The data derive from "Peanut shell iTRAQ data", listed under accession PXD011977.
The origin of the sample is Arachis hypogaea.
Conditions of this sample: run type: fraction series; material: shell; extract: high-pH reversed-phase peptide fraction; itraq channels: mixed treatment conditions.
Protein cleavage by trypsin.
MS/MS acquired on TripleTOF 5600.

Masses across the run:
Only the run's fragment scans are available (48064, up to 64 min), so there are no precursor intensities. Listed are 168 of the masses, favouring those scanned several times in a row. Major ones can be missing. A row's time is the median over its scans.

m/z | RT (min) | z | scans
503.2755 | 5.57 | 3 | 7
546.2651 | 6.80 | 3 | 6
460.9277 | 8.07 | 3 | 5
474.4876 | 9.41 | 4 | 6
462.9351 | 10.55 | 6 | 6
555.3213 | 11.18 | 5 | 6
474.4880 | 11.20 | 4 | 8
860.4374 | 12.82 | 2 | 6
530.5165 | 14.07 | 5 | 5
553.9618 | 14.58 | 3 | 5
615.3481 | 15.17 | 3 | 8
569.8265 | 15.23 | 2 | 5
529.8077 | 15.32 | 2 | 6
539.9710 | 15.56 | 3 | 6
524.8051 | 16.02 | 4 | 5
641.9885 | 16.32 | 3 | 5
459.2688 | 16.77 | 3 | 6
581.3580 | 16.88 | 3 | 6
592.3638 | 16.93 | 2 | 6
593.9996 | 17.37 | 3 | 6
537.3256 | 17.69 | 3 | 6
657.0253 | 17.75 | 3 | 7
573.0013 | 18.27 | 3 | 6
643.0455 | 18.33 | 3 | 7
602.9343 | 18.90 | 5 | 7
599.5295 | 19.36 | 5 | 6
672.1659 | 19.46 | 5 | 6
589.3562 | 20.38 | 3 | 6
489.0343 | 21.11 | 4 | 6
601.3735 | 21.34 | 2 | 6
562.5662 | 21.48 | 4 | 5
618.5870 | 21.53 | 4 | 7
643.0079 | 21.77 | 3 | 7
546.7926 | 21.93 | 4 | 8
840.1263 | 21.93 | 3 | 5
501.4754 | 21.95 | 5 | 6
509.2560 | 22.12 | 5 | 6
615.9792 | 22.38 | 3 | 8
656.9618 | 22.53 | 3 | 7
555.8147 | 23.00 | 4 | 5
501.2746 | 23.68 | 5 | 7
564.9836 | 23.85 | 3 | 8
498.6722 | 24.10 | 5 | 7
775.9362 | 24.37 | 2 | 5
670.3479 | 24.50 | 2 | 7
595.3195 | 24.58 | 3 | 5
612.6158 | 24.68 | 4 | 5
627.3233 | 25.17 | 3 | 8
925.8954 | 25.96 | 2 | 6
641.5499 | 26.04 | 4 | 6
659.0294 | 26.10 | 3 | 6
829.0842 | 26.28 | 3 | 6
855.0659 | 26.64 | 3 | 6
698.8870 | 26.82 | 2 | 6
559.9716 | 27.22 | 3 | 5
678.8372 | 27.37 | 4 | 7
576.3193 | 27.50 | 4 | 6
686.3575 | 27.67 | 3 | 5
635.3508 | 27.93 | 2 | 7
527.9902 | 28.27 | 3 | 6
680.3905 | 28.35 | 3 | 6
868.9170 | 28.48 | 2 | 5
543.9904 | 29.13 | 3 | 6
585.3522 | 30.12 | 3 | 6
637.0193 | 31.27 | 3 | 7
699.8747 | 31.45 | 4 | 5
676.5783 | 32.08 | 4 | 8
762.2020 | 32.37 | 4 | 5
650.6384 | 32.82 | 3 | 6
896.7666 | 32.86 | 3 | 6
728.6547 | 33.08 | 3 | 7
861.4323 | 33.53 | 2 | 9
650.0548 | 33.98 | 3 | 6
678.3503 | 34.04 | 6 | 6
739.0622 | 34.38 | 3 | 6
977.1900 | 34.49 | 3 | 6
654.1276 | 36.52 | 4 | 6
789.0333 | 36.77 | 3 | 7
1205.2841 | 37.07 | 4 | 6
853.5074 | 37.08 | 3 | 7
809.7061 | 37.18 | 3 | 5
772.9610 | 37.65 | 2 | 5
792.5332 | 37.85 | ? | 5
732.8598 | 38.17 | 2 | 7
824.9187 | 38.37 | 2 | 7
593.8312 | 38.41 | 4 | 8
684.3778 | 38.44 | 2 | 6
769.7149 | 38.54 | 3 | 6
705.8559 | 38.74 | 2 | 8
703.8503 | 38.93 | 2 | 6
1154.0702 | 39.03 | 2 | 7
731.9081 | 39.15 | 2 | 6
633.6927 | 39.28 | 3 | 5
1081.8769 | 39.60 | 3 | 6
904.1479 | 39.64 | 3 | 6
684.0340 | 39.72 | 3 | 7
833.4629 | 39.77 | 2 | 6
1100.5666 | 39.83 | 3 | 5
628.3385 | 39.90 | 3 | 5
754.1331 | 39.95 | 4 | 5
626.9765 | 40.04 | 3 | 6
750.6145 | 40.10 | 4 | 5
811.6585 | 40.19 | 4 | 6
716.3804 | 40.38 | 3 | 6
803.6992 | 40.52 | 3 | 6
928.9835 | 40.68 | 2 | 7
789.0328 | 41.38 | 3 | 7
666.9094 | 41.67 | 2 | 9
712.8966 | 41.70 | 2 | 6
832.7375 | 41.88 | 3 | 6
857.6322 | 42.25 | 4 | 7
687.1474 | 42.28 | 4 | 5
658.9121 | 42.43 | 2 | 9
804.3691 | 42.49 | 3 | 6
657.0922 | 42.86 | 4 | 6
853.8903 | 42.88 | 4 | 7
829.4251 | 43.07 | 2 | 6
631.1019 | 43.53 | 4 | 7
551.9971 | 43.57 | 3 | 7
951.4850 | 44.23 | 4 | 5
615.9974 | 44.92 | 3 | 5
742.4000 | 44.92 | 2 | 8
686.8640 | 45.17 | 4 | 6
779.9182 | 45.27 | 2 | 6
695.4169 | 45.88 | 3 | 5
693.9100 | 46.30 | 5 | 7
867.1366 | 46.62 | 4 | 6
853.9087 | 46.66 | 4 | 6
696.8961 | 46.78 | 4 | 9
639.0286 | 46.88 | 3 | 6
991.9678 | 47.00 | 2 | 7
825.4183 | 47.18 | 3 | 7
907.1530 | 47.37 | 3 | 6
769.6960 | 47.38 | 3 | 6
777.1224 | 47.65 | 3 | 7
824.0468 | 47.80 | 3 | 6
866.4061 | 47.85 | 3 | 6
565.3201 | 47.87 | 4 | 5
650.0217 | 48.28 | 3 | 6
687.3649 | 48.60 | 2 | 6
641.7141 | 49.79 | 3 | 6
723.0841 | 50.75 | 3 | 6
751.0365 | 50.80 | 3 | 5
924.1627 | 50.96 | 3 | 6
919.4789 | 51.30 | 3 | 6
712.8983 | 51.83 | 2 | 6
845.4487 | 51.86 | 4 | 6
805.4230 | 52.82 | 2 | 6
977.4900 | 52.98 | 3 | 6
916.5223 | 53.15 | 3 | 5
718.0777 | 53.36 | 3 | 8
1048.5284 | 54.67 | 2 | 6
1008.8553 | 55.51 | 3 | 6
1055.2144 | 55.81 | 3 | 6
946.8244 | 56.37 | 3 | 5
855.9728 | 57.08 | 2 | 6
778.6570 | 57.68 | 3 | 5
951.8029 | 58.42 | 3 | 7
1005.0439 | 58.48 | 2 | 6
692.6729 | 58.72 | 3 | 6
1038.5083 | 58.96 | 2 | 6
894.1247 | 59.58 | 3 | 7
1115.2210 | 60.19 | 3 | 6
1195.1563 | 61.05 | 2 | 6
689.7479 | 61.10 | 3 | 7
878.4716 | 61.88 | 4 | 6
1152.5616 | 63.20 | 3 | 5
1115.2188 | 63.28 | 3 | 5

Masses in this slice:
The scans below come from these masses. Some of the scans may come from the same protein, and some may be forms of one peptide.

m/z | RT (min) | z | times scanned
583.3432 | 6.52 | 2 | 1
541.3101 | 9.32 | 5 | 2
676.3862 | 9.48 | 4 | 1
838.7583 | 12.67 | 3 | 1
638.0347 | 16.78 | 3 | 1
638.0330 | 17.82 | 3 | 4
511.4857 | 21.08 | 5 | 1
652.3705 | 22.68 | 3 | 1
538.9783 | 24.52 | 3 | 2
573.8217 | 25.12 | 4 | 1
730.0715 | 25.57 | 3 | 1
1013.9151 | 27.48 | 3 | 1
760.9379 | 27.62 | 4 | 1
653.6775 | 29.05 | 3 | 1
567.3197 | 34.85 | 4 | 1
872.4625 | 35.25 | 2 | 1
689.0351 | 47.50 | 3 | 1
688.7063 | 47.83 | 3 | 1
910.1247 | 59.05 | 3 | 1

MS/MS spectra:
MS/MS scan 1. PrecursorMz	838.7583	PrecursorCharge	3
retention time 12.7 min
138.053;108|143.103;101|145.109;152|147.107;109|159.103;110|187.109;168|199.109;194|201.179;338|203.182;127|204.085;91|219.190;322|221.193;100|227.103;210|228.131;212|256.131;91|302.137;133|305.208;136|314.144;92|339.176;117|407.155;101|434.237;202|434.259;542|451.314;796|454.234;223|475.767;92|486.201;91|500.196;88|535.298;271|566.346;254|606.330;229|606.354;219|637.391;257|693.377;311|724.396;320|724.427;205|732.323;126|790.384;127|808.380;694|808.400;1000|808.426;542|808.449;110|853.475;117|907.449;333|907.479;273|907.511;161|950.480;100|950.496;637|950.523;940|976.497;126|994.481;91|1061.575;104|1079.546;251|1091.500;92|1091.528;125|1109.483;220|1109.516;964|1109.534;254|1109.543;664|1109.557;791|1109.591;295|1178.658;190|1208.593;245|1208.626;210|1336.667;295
What each peak is: {"internal SDV": 302.137, "b1": 434.259, "y1": 451.314, "y6^2+": 475.767, "internal PESAD": 500.196, "b2": 535.298, "y2": 566.346, "b3": 606.330, "y3": 637.391, "b4": 693.377, "y4": 724.427, "b5-H2O": 790.384, "b5": 808.400, "b6": 907.479, "y6": 950.496, "b7-H2O": 976.497, "b7": 994.481, "y7": 1079.546, "b8-H2O": 1091.528, "b8": 1109.534, "b9": 1208.593, "b10": 1336.667}
Ranking:
* (+304.21)-ETASDVSDVQVEPESADK(+304.21) | 0.99
Protein: Elongation factor Ts, mitochondrial (EFTS, A0A444YZQ9)

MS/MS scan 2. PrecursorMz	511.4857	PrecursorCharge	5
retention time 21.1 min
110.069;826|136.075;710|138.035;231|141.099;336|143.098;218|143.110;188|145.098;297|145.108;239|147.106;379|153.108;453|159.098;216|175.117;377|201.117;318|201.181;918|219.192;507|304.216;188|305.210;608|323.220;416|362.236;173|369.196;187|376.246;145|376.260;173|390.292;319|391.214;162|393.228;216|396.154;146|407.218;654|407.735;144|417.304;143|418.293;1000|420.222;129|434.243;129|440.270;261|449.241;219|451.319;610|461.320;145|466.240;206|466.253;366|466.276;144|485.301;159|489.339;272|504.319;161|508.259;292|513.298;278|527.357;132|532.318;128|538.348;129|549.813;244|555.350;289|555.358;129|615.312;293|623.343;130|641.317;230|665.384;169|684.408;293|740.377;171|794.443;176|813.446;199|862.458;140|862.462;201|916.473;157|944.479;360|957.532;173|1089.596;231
What each peak is: {"H immonium": 110.069, "y1": 175.117, "whole tag": 305.210, "y3": 369.196, "internal HEE": 396.154, "b4^2+": 407.218, "b1": 418.293, "y4": 466.253, "y6^2+": 485.301, "b6^2+": 508.259, "a2": 527.357, "y7^2+": 549.813, "b2": 555.358, "b8^2+": 615.312, "b3": 684.408, "b4": 813.446, "y13-NH3^2+": 862.462, "b5": 944.479}
Ranking:
* (+304.21)-LHEEMAVDLIEAK(+304.21)PGHR | 0.99
Protein: Methyltransferase (Ahy_A08g037697, A0A445BRL4)

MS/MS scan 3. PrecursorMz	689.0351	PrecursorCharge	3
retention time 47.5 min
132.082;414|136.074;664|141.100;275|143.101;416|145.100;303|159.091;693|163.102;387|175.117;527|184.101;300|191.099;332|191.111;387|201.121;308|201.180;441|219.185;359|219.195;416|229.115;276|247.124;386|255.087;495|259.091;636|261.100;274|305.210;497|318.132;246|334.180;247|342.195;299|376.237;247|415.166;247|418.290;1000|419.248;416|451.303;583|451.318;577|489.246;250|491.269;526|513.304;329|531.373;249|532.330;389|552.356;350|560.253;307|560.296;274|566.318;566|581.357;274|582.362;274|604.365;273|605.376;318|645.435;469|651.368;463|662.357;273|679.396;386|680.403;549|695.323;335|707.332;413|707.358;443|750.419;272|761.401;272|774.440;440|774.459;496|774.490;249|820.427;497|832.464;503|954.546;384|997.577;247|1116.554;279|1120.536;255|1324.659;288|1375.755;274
What each peak is: {"y1": 175.117, "whole tag": 305.210, "y4": 489.246, "b2": 491.269, "b3": 604.365, "y6": 707.358, "y7": 820.427, "b5": 832.464, "y10": 1120.536}
Ranking:
* (+304.21)-ADLLDIN(+0.98)GQIFAEQGR | 0.65
Protein: Malate dehydrogenase [NADP], chloroplastic (Ahy_B09g098555, A0A444XRL1), if the peptide is right

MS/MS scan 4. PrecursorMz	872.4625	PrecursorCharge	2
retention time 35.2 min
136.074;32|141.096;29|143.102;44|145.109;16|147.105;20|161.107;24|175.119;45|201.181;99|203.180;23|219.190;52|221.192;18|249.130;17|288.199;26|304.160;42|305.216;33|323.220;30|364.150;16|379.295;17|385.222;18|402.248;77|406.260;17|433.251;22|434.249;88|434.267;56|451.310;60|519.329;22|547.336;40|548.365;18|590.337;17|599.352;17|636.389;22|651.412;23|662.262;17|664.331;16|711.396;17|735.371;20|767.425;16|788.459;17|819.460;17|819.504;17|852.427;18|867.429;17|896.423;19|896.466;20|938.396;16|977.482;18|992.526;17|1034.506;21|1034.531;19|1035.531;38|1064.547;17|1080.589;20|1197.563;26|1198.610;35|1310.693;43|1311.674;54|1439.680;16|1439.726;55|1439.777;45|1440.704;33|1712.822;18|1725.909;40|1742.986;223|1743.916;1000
What each peak is: {"Y immonium": 136.074, "y1": 175.119, "y2": 288.199, "y3-NH3": 385.222, "y3": 402.248, "a1": 406.260, "b1": 434.249, "b2": 547.336, "y5": 664.331, "y6": 735.371, "b4": 767.425, "b5": 896.466, "y9": 1034.531, "b7": 1080.589, "y11": 1310.693, "b10-NH3": 1439.680, "precursor": 1743.916}
Ranking:
* (+304.21)-ELYGELAFDNIR | 0.99
Protein: RNA helicase (Ahy_A06g026015, A0A445CJ69)

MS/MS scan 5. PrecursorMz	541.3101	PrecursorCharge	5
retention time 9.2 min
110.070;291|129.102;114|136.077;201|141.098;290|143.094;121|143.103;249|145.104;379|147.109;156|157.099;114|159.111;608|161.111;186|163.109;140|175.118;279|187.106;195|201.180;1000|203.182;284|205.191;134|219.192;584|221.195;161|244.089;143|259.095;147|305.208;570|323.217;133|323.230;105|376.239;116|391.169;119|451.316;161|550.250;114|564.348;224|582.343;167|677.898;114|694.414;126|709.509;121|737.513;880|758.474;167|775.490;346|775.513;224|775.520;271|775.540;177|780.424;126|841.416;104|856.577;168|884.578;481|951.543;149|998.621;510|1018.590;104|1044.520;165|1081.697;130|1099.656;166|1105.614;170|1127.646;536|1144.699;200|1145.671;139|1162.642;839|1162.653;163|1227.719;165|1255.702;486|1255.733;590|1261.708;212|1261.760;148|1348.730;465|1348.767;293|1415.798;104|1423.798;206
What each peak is: {"y1": 175.118, "b4^2+": 564.348, "b6^2+": 677.898, "a1": 709.509, "b1": 737.513, "y4-NH3": 758.474, "y4": 775.513, "a2": 856.577, "b2": 884.578, "b3": 998.621, "y6": 1018.590, "y7": 1105.614, "b4": 1127.646, "y8": 1162.653, "a5": 1227.719, "b15-H2O^2+": 1255.702, "b5": 1255.733, "y9": 1261.708, "y10": 1348.767, "b7-H2O": 1423.798}
Ranking:
* (+304.21)-K(+304.21)FNEQVSVGSNEPAK(+304.21)R | 0.99
Protein: SAP domain-containing protein (Ahy_A10g050154, A0A445B8P8)

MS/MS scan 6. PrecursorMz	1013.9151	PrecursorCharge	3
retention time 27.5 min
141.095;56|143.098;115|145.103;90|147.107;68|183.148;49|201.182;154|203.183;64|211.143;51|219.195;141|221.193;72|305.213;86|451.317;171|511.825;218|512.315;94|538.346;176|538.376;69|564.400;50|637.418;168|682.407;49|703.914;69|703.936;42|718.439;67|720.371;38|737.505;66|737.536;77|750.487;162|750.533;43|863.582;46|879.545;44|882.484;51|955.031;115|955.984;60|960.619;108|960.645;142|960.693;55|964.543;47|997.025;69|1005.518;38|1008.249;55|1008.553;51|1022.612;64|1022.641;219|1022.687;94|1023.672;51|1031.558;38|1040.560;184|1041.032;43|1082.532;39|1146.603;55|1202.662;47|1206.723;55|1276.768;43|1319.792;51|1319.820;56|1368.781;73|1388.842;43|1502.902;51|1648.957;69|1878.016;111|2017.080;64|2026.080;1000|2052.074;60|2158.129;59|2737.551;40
What each peak is: {"whole tag": 305.213, "y1": 451.317, "b4^2+": 511.825, "y2": 538.346, "y3": 637.418, "b8^2+": 703.936, "b1": 737.505, "y5": 863.582, "y6": 960.645, "b13^2+": 997.025, "precursor-NH3^3+": 1008.249, "b4": 1022.641, "b14-H2O^2+": 1031.558, "b14^2+": 1040.560, "b6": 1206.723, "b7": 1319.820, "b8-H2O": 1388.842, "b9-NH3": 1502.902, "b10": 1648.957}
Ranking:
* (+304.21)-K(+304.21)LGDPSLSLEDDNSPIIVSK(+304.21) | 0.99
Protein: Enoyl reductase (ER) domain-containing protein (Ahy_A10g048848, A0A445B632)

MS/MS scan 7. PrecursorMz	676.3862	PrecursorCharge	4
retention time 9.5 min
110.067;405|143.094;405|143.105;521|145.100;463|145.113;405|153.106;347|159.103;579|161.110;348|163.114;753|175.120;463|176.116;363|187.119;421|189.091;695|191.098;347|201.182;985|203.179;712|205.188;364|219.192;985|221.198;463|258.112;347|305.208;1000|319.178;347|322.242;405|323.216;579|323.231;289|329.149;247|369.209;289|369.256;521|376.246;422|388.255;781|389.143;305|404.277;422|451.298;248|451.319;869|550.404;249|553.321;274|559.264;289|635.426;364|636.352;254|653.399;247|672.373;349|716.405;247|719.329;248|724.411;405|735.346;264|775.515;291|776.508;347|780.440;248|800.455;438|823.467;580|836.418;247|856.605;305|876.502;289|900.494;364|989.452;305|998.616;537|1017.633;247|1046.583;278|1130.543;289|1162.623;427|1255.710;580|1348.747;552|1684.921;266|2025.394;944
Same neutral mass as scan 5, at another charge and at about the same time. Shared peaks include scan 5's b3, b5, y1, y4 and y10.
What each peak is: {"y1": 175.120, "whole tag": 305.208, "y7^3+": 369.209, "b1^2+": 369.256, "y4^2+": 388.255, "y7^2+": 553.321, "y11^2+": 724.411, "y4": 775.515, "b3": 998.616, "y8": 1162.623, "b5": 1255.710, "y10": 1348.747, "b10": 1684.921}
Ranking:
* (+304.21)-K(+304.21)FNEQVSVGSNEPAK(+304.21)R | 0.99
Protein: SAP domain-containing protein (Ahy_A10g050154, A0A445B8P8)

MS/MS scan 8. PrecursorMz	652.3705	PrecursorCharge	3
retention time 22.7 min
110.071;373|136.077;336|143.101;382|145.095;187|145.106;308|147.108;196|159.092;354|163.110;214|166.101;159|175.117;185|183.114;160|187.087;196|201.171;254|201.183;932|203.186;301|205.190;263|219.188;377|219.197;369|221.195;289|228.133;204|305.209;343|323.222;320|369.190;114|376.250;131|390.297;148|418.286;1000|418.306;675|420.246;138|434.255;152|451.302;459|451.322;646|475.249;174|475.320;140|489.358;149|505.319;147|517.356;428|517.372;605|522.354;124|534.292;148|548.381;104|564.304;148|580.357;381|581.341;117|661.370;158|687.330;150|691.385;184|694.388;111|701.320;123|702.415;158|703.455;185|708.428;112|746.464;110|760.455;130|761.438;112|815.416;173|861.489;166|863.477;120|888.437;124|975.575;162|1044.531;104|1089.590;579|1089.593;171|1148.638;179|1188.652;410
What each peak is: {"W immonium": 159.092, "b1": 418.306, "y1": 451.322, "b2": 517.372, "y2": 580.357, "b3": 703.455, "y3": 708.428, "b8": 1148.638}
Ranking:
* (+304.21)-LVWGTTGEVQEK(+304.21) | 0.99
Protein: glutathione transferase (Ahy_B03g066274, A0A445A3Q0)

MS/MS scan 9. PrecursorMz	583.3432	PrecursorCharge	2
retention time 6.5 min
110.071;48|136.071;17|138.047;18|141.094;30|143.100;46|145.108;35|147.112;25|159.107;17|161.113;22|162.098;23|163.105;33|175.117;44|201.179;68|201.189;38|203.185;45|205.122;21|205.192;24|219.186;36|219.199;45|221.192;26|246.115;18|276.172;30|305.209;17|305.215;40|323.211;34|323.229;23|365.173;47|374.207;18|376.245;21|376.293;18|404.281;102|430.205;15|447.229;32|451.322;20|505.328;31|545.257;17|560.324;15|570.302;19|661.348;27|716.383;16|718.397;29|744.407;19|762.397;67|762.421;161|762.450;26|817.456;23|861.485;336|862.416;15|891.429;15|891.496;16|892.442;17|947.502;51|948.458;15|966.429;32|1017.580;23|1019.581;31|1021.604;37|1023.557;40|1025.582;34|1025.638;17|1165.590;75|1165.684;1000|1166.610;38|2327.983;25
What each peak is: {"y1": 175.117, "b1": 404.281, "y4-NH3": 430.205, "y4": 447.229, "b2": 505.328, "y7-H2O": 744.407, "y7": 762.421, "precursor": 1165.684}
Ranking:
* (+304.21)-VTITGSQR | 0.40
Protein: K Homology domain-containing protein (Ahy_A09g042730, A0A444XRP0), if the peptide is right

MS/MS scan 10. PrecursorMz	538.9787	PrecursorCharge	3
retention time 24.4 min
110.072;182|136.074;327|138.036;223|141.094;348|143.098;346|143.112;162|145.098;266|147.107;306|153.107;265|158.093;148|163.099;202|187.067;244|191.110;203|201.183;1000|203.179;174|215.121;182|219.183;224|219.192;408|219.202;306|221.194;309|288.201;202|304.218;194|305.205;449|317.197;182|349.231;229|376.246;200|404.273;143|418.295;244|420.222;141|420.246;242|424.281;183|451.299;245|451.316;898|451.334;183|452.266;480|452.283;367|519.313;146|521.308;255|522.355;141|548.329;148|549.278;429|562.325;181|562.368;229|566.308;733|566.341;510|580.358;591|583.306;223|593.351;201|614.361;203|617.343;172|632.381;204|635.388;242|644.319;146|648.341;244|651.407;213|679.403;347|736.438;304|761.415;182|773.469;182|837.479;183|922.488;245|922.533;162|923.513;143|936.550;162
What each peak is: {"a1": 424.281, "y1": 451.316, "b1": 452.283, "y2": 580.358, "a3": 651.407, "b3": 679.403, "b6": 922.488}
Ranking:
* (+304.21)-FNLGEGLEK(+304.21) | 0.85
Protein: Elongation factor Ts, mitochondrial (EFTS, A0A444YZQ9)

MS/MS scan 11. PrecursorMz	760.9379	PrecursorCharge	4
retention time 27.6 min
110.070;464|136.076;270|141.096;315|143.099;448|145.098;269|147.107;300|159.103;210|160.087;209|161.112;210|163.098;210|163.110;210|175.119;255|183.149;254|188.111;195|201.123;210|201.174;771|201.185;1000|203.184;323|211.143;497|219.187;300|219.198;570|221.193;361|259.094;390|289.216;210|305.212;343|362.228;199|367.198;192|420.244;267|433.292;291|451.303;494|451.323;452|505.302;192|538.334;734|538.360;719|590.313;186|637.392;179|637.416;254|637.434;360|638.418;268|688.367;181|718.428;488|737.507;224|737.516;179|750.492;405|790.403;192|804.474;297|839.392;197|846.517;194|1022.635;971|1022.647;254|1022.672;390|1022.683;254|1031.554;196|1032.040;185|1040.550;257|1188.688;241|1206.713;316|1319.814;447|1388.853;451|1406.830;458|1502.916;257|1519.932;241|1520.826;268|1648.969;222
What each peak is: {"whole tag": 305.212, "y1": 451.323, "y2": 538.360, "y3": 637.416, "y3 iso1": 638.418, "b1": 737.516, "y4": 750.492, "b4": 1022.647, "b14-H2O^2+": 1031.554, "b14-NH3^2+": 1032.040, "b14^2+": 1040.550, "b6": 1206.713, "b7": 1319.814, "b8-H2O": 1388.853, "b8": 1406.830, "b9-NH3": 1502.916, "b9": 1519.932, "y11": 1520.826, "b10": 1648.969}
Ranking:
* (+304.21)-K(+304.21)LGDPSLSLEDDNSPIIVSK(+304.21) via the M+1 peak | 0.98
Protein: Enoyl reductase (ER) domain-containing protein (Ahy_A10g048848, A0A445B632)

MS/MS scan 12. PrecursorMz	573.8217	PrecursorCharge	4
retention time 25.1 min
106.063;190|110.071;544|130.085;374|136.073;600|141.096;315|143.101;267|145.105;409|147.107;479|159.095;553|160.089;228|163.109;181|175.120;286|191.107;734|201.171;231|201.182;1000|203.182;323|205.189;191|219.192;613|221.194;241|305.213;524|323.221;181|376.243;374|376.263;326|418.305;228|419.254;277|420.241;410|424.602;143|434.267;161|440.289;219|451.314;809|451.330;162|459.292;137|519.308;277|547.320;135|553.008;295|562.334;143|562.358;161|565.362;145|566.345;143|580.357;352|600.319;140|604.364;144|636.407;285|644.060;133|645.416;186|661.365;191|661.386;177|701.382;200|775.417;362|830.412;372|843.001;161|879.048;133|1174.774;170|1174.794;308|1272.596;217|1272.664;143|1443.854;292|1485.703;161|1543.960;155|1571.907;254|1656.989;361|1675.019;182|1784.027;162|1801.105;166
What each peak is: {"H immonium": 110.071, "whole tag": 305.213, "b1": 420.241, "y1": 451.314, "b2": 519.308, "y2-H2O": 562.358, "y2": 580.357, "b9": 1272.596, "b12": 1485.703}
Ranking:
* (+304.21)-DVPVSHSMDVGGLLEK(+304.21) via the M+1 peak | 0.60
Protein: SAP domain-containing protein (Ahy_A10g050154, A0A445B8P8), if the peptide is right

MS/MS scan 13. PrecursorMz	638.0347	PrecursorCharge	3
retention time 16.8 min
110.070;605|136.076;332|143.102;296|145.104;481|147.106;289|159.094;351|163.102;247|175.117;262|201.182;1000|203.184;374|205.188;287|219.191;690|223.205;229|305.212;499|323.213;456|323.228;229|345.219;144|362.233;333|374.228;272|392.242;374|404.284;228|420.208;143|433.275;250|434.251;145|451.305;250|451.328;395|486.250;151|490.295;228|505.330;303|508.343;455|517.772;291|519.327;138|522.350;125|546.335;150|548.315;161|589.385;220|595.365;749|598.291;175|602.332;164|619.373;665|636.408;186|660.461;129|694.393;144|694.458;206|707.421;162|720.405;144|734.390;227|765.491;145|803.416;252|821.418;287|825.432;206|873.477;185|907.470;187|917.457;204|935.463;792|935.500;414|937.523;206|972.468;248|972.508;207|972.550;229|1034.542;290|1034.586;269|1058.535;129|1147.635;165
What each peak is: {"whole tag": 305.212, "b1": 392.242, "b2": 505.330, "y2": 508.343, "y8^2+": 546.335, "y3": 595.365, "b3": 619.373, "b4": 734.390, "y5": 765.491, "b5-H2O": 803.416, "b5": 821.418, "a6": 907.470, "b6-H2O": 917.457, "b6": 935.463, "b7": 1034.542, "b8": 1147.635}
Ranking:
* (+304.21)-SINN(+0.98)SNVLAVSGK(+304.21) | 0.95
Protein: Cupin type-2 domain-containing protein (Ahy_A06g027487, A0A445CNY5)

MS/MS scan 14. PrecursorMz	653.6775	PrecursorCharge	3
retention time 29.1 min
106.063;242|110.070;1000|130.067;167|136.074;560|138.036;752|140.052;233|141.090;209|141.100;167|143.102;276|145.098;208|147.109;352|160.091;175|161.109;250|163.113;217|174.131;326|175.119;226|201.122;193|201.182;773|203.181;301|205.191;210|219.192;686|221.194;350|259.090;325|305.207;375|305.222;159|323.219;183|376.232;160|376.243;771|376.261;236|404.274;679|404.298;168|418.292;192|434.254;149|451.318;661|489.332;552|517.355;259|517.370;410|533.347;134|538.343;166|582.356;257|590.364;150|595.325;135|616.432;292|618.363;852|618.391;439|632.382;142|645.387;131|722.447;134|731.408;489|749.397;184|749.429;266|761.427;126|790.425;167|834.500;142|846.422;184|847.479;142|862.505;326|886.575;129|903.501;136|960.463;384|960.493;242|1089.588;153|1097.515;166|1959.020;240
What each peak is: {"H immonium": 110.070, "y1": 175.119, "b1": 376.243, "b2": 489.332, "y7": 731.408, "b4": 749.429, "a5": 834.500, "y8": 846.422, "b5": 862.505, "y9": 960.463, "y10": 1097.515, "precursor": 1959.020}
Ranking:
* (+304.21)-AIEMIHNDSELGGLR | 0.99
Protein: ArsA/GET3 Anion-transporting ATPase-like domain-containing protein (Ahy_A03g016915, A0A445E4P9)

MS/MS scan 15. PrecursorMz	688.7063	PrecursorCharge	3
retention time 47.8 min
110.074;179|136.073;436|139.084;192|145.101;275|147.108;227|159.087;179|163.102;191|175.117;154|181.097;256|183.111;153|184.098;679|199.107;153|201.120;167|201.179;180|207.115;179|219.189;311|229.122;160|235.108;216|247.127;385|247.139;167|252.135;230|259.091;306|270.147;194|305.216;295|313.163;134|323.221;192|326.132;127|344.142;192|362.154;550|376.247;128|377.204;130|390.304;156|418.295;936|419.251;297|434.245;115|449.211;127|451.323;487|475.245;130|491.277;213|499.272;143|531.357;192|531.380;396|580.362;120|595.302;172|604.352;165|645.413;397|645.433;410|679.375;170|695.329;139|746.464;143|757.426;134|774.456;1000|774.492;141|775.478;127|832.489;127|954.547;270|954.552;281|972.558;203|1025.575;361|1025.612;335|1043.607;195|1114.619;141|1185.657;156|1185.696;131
What each peak is: {"y1": 175.117, "b1": 376.247, "b2": 491.277, "b3": 604.352}
Ranking:
* (+304.21)-ADLLDINGQIFAEQGR | 0.45
* (+304.21)-ILNEM(+15.99)RDQYEK(+304.21) via the M+1 peak | 0.20
Another sequence also explains some of the peaks.
Protein: Malate dehydrogenase [NADP], chloroplastic (Ahy_B09g098555, A0A444XRL1), if the peptide is right

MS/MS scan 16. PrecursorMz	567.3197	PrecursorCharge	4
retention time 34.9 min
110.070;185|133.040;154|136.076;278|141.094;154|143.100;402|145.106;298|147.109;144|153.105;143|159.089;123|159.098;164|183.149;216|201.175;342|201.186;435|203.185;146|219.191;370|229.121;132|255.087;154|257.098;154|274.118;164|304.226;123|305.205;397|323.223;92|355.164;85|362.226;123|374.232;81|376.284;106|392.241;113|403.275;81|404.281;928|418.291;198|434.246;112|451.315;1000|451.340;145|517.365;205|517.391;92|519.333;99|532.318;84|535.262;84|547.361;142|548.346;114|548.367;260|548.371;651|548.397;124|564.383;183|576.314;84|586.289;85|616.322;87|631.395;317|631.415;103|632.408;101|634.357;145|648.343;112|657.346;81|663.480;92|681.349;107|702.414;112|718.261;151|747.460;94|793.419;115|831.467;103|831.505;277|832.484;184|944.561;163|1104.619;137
What each peak is: {"a1": 376.284, "b1": 404.281, "y1": 451.315, "b2": 517.365, "y2": 548.371, "b3": 631.415, "b6": 944.561, "b7": 1104.619}
Ranking:
* (+304.21)-VINAELC(+57.02)LDGTLDPK(+304.21) | 0.99
Protein: Subtilisin-like protease SBT5.3 (Ahy_B04g069032, A0A444ZBE7)

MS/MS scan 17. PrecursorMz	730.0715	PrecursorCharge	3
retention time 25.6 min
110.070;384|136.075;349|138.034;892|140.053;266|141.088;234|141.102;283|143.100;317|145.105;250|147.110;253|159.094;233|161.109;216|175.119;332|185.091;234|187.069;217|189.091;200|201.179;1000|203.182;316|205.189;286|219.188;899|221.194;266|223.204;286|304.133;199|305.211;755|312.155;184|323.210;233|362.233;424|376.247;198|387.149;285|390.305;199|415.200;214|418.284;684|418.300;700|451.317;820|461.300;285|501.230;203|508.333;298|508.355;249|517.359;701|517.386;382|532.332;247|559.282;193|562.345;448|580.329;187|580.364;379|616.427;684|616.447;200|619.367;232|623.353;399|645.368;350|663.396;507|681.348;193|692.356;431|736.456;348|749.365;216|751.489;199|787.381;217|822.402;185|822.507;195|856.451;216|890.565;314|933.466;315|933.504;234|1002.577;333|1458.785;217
What each peak is: {"Y immonium": 136.075, "whole tag": 305.211, "b1": 376.247, "y1": 451.317, "y2-H2O": 562.345, "y2": 580.364, "y8-H2O^2+": 619.367, "b5": 749.365, "b7": 933.504}
Ranking:
* (+304.21)-AN(+0.98)GNSLAISQALYEK(+304.21) | 0.25
* (+304.21)-ANGN(+0.98)SLAISQALYEK(+304.21) | 0.10
Localization is not certain.
Protein: peptidylprolyl isomerase (Ahy_B08g089978, A0A444XZ95), if the peptide is right

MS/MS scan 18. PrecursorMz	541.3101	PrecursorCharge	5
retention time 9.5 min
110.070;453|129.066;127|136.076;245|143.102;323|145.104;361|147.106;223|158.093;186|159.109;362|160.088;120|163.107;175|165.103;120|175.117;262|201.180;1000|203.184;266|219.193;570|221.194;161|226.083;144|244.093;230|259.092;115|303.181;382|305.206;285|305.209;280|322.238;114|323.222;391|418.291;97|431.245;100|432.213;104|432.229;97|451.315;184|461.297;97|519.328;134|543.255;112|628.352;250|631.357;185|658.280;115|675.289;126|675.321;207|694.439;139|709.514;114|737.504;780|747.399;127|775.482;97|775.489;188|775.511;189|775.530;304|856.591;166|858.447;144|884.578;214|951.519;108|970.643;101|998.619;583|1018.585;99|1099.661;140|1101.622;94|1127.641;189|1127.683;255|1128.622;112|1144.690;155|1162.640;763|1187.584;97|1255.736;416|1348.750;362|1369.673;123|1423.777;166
Same precursor as scan 5 and at about the same time. Shared peaks include that scan's b2, b3, b5, y1, y4, y6, y8 and y10.
What each peak is: {"y1-NH3": 158.093, "y1": 175.117, "whole tag": 305.209, "b5^2+": 628.352, "y9^2+": 631.357, "a1": 709.514, "b1": 737.504, "y4": 775.511, "a2": 856.591, "b2": 884.578, "a3": 970.643, "b3": 998.619, "y6": 1018.585, "a4": 1099.661, "b4": 1127.683, "y8": 1162.640, "b5": 1255.736, "y10": 1348.750}
Ranking:
* (+304.21)-K(+304.21)FNEQVSVGSNEPAK(+304.21)R | 0.99
Protein: SAP domain-containing protein (Ahy_A10g050154, A0A445B8P8)

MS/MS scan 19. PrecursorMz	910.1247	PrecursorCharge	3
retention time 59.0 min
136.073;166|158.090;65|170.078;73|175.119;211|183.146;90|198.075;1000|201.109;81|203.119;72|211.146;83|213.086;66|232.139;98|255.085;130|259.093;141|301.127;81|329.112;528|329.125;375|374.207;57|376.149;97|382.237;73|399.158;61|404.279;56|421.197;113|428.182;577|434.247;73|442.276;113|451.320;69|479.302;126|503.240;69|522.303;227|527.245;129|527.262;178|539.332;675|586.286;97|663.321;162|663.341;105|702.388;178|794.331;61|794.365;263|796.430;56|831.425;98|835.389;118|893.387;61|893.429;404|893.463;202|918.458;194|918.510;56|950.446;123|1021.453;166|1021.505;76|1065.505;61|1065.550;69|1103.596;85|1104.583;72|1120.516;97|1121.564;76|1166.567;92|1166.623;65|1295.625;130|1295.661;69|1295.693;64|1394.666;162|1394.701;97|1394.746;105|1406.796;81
What each peak is: {"y1-NH3": 158.090, "y1": 175.119, "y5": 663.341, "b5": 893.429, "y17^2+": 918.458, "b6": 950.446, "b7": 1021.505}
Ranking:
* (+304.21)-MEEAQGAVLIASTTMNNLDLM(+15.99)R | 0.15
* (+304.21)-TVEC(+57.02)VTAHSGSPERC(+57.02)NTSK(+304.21) | 0.15
Another sequence also explains some of the peaks.
Protein: Uncharacterized protein (Ahy_B05g073854, A0A444YX61), if the peptide is right
Another precursor seems to contribute: (+304.21)-ENDMVPLYETLVADSVLDMDR (3+, m/z 910.45): b3 663.321, y7 835.389, y9 1021.453, y10 1120.516

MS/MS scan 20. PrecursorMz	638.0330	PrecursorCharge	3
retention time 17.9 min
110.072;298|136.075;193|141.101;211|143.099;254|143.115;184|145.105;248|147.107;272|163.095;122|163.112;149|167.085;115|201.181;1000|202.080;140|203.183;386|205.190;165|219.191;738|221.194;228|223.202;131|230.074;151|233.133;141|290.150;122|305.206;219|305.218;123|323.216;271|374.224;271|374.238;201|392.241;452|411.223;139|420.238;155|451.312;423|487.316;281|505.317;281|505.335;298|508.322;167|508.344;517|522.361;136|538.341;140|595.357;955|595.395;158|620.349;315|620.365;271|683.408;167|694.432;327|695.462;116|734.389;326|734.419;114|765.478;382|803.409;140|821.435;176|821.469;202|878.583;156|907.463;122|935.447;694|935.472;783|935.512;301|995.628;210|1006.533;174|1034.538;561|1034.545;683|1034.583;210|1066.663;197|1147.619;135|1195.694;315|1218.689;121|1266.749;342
Same precursor as scan 13. A modification may sit on another residue here, which would move the fragments between the two sites. Shared peaks include that scan's b2, b4, b5, b6, b7, b8, y2 and y5.
What each peak is: {"y5-H2O^2+": 374.238, "b1": 392.241, "y1": 451.312, "b2-H2O": 487.316, "b2": 505.335, "y2": 508.344, "b3": 620.349, "y4": 694.432, "b4": 734.389, "y5": 765.478, "b5-H2O": 803.409, "b5": 821.435, "b6": 935.472, "b7": 1034.545, "b8": 1147.619}
Ranking:
* (+304.21)-SIN(+0.98)NSNVLAVSGK(+304.21) | 0.95
* (+304.21)-SINN(+0.98)SNVLAVSGK(+304.21) | 0.05
Localization is not certain.
Protein: Cupin type-2 domain-containing protein (Ahy_A06g027487, A0A445CNY5)

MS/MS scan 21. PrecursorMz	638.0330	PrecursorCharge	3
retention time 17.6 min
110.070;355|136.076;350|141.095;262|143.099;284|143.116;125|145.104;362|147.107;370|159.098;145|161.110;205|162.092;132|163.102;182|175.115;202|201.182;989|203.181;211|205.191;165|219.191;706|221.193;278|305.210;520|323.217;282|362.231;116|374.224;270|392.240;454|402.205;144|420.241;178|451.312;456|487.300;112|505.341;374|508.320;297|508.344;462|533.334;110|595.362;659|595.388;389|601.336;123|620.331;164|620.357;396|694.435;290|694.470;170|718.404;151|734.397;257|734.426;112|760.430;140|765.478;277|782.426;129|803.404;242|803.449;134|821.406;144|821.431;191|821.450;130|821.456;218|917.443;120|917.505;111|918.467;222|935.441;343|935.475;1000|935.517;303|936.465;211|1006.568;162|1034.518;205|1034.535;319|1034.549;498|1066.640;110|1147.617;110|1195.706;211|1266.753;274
The same precursor as scan 20 and at about the same time. The peaks in common include scan 20's b5, b6, b7, b8, y1, y2, y4 and y5.
What each peak is: {"whole tag": 305.210, "b1": 392.240, "y1": 451.312, "y2": 508.344, "y3": 595.362, "b3": 620.357, "y4": 694.435, "b4": 734.397, "y5": 765.478, "b5": 821.431, "b6": 935.475, "b7": 1034.549, "b8": 1147.617}
Ranking:
* (+304.21)-SIN(+0.98)NSNVLAVSGK(+304.21) | 0.95
Protein: Cupin type-2 domain-containing protein (Ahy_A06g027487, A0A445CNY5)

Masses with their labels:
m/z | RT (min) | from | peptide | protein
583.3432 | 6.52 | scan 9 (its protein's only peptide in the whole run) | (+304.21)-VTITGSQR (only a guess) | K Homology domain-containing protein (A0A444XRP0), if the peptide is right (rests on one peptide)
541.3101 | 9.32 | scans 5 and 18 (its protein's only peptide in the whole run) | (+304.21)-K(+304.21)FNEQVSVGSNEPAK(+304.21)R | SAP domain-containing protein (A0A445B8P8) (rests on one peptide)
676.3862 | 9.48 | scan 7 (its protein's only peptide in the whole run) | (+304.21)-K(+304.21)FNEQVSVGSNEPAK(+304.21)R | SAP domain-containing protein (A0A445B8P8) (rests on one peptide)
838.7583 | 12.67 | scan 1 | (+304.21)-ETASDVSDVQVEPESADK(+304.21) | EFTS
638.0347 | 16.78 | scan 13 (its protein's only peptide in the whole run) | (+304.21)-SINN(+0.98)SNVLAVSGK(+304.21) | Cupin type-2 domain-containing protein (A0A445CNY5) (rests on one peptide)
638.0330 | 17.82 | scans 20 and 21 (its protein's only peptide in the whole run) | (+304.21)-SIN(+0.98)NSNVLAVSGK(+304.21) | Cupin type-2 domain-containing protein (A0A445CNY5) (rests on one peptide)
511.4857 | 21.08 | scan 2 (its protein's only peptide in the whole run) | (+304.21)-LHEEMAVDLIEAK(+304.21)PGHR | Methyltransferase (A0A445BRL4) (rests on one peptide)
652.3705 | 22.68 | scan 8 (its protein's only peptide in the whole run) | (+304.21)-LVWGTTGEVQEK(+304.21) | glutathione transferase (A0A445A3Q0) (rests on one peptide)
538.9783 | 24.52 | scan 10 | (+304.21)-FNLGEGLEK(+304.21) | EFTS
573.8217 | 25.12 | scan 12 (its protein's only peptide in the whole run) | (+304.21)-DVPVSHSMDVGGLLEK(+304.21) via the M+1 peak (uncertain) | SAP domain-containing protein (A0A445B8P8), if the peptide is right (rests on one peptide)
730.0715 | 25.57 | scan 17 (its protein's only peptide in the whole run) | (+304.21)-AN(+0.98)GNSLAISQALYEK(+304.21) (only a guess) | peptidylprolyl isomerase (A0A444XZ95), if the peptide is right (rests on one peptide)
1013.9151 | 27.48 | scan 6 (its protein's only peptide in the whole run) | (+304.21)-K(+304.21)LGDPSLSLEDDNSPIIVSK(+304.21) | Enoyl reductase (ER) domain-containing protein (A0A445B632) (rests on one peptide)
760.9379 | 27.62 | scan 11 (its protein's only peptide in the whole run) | (+304.21)-K(+304.21)LGDPSLSLEDDNSPIIVSK(+304.21) via the M+1 peak | Enoyl reductase (ER) domain-containing protein (A0A445B632) (rests on one peptide)
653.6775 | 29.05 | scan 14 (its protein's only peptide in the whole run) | (+304.21)-AIEMIHNDSELGGLR | ArsA/GET3 Anion-transporting ATPase-like domain-containing protein (A0A445E4P9) (rests on one peptide)
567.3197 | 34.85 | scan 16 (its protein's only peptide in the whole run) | (+304.21)-VINAELC(+57.02)LDGTLDPK(+304.21) | Subtilisin-like protease SBT5.3 (A0A444ZBE7) (rests on one peptide)
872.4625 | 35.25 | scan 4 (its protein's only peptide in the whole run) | (+304.21)-ELYGELAFDNIR | RNA helicase (A0A445CJ69) (rests on one peptide)
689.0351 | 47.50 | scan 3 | (+304.21)-ADLLDIN(+0.98)GQIFAEQGR (uncertain) | Malate dehydrogenase [NADP], chloroplastic (A0A444XRL1), if the peptide is right
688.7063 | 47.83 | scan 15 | (+304.21)-ADLLDINGQIFAEQGR (only a guess) | Malate dehydrogenase [NADP], chloroplastic (A0A444XRL1), if the peptide is right
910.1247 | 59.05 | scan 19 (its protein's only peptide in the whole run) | (+304.21)-MEEAQGAVLIASTTMNNLDLM(+15.99)R (only a guess) | Uncharacterized protein (A0A444YX61), if the peptide is right (rests on one peptide)

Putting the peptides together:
- Scans 1 and 10: 2 peptides of Elongation factor Ts, mitochondrial (EFTS, A0A444YZQ9). These scans cover residues 459-476 and 944-952 of its 1201 residues.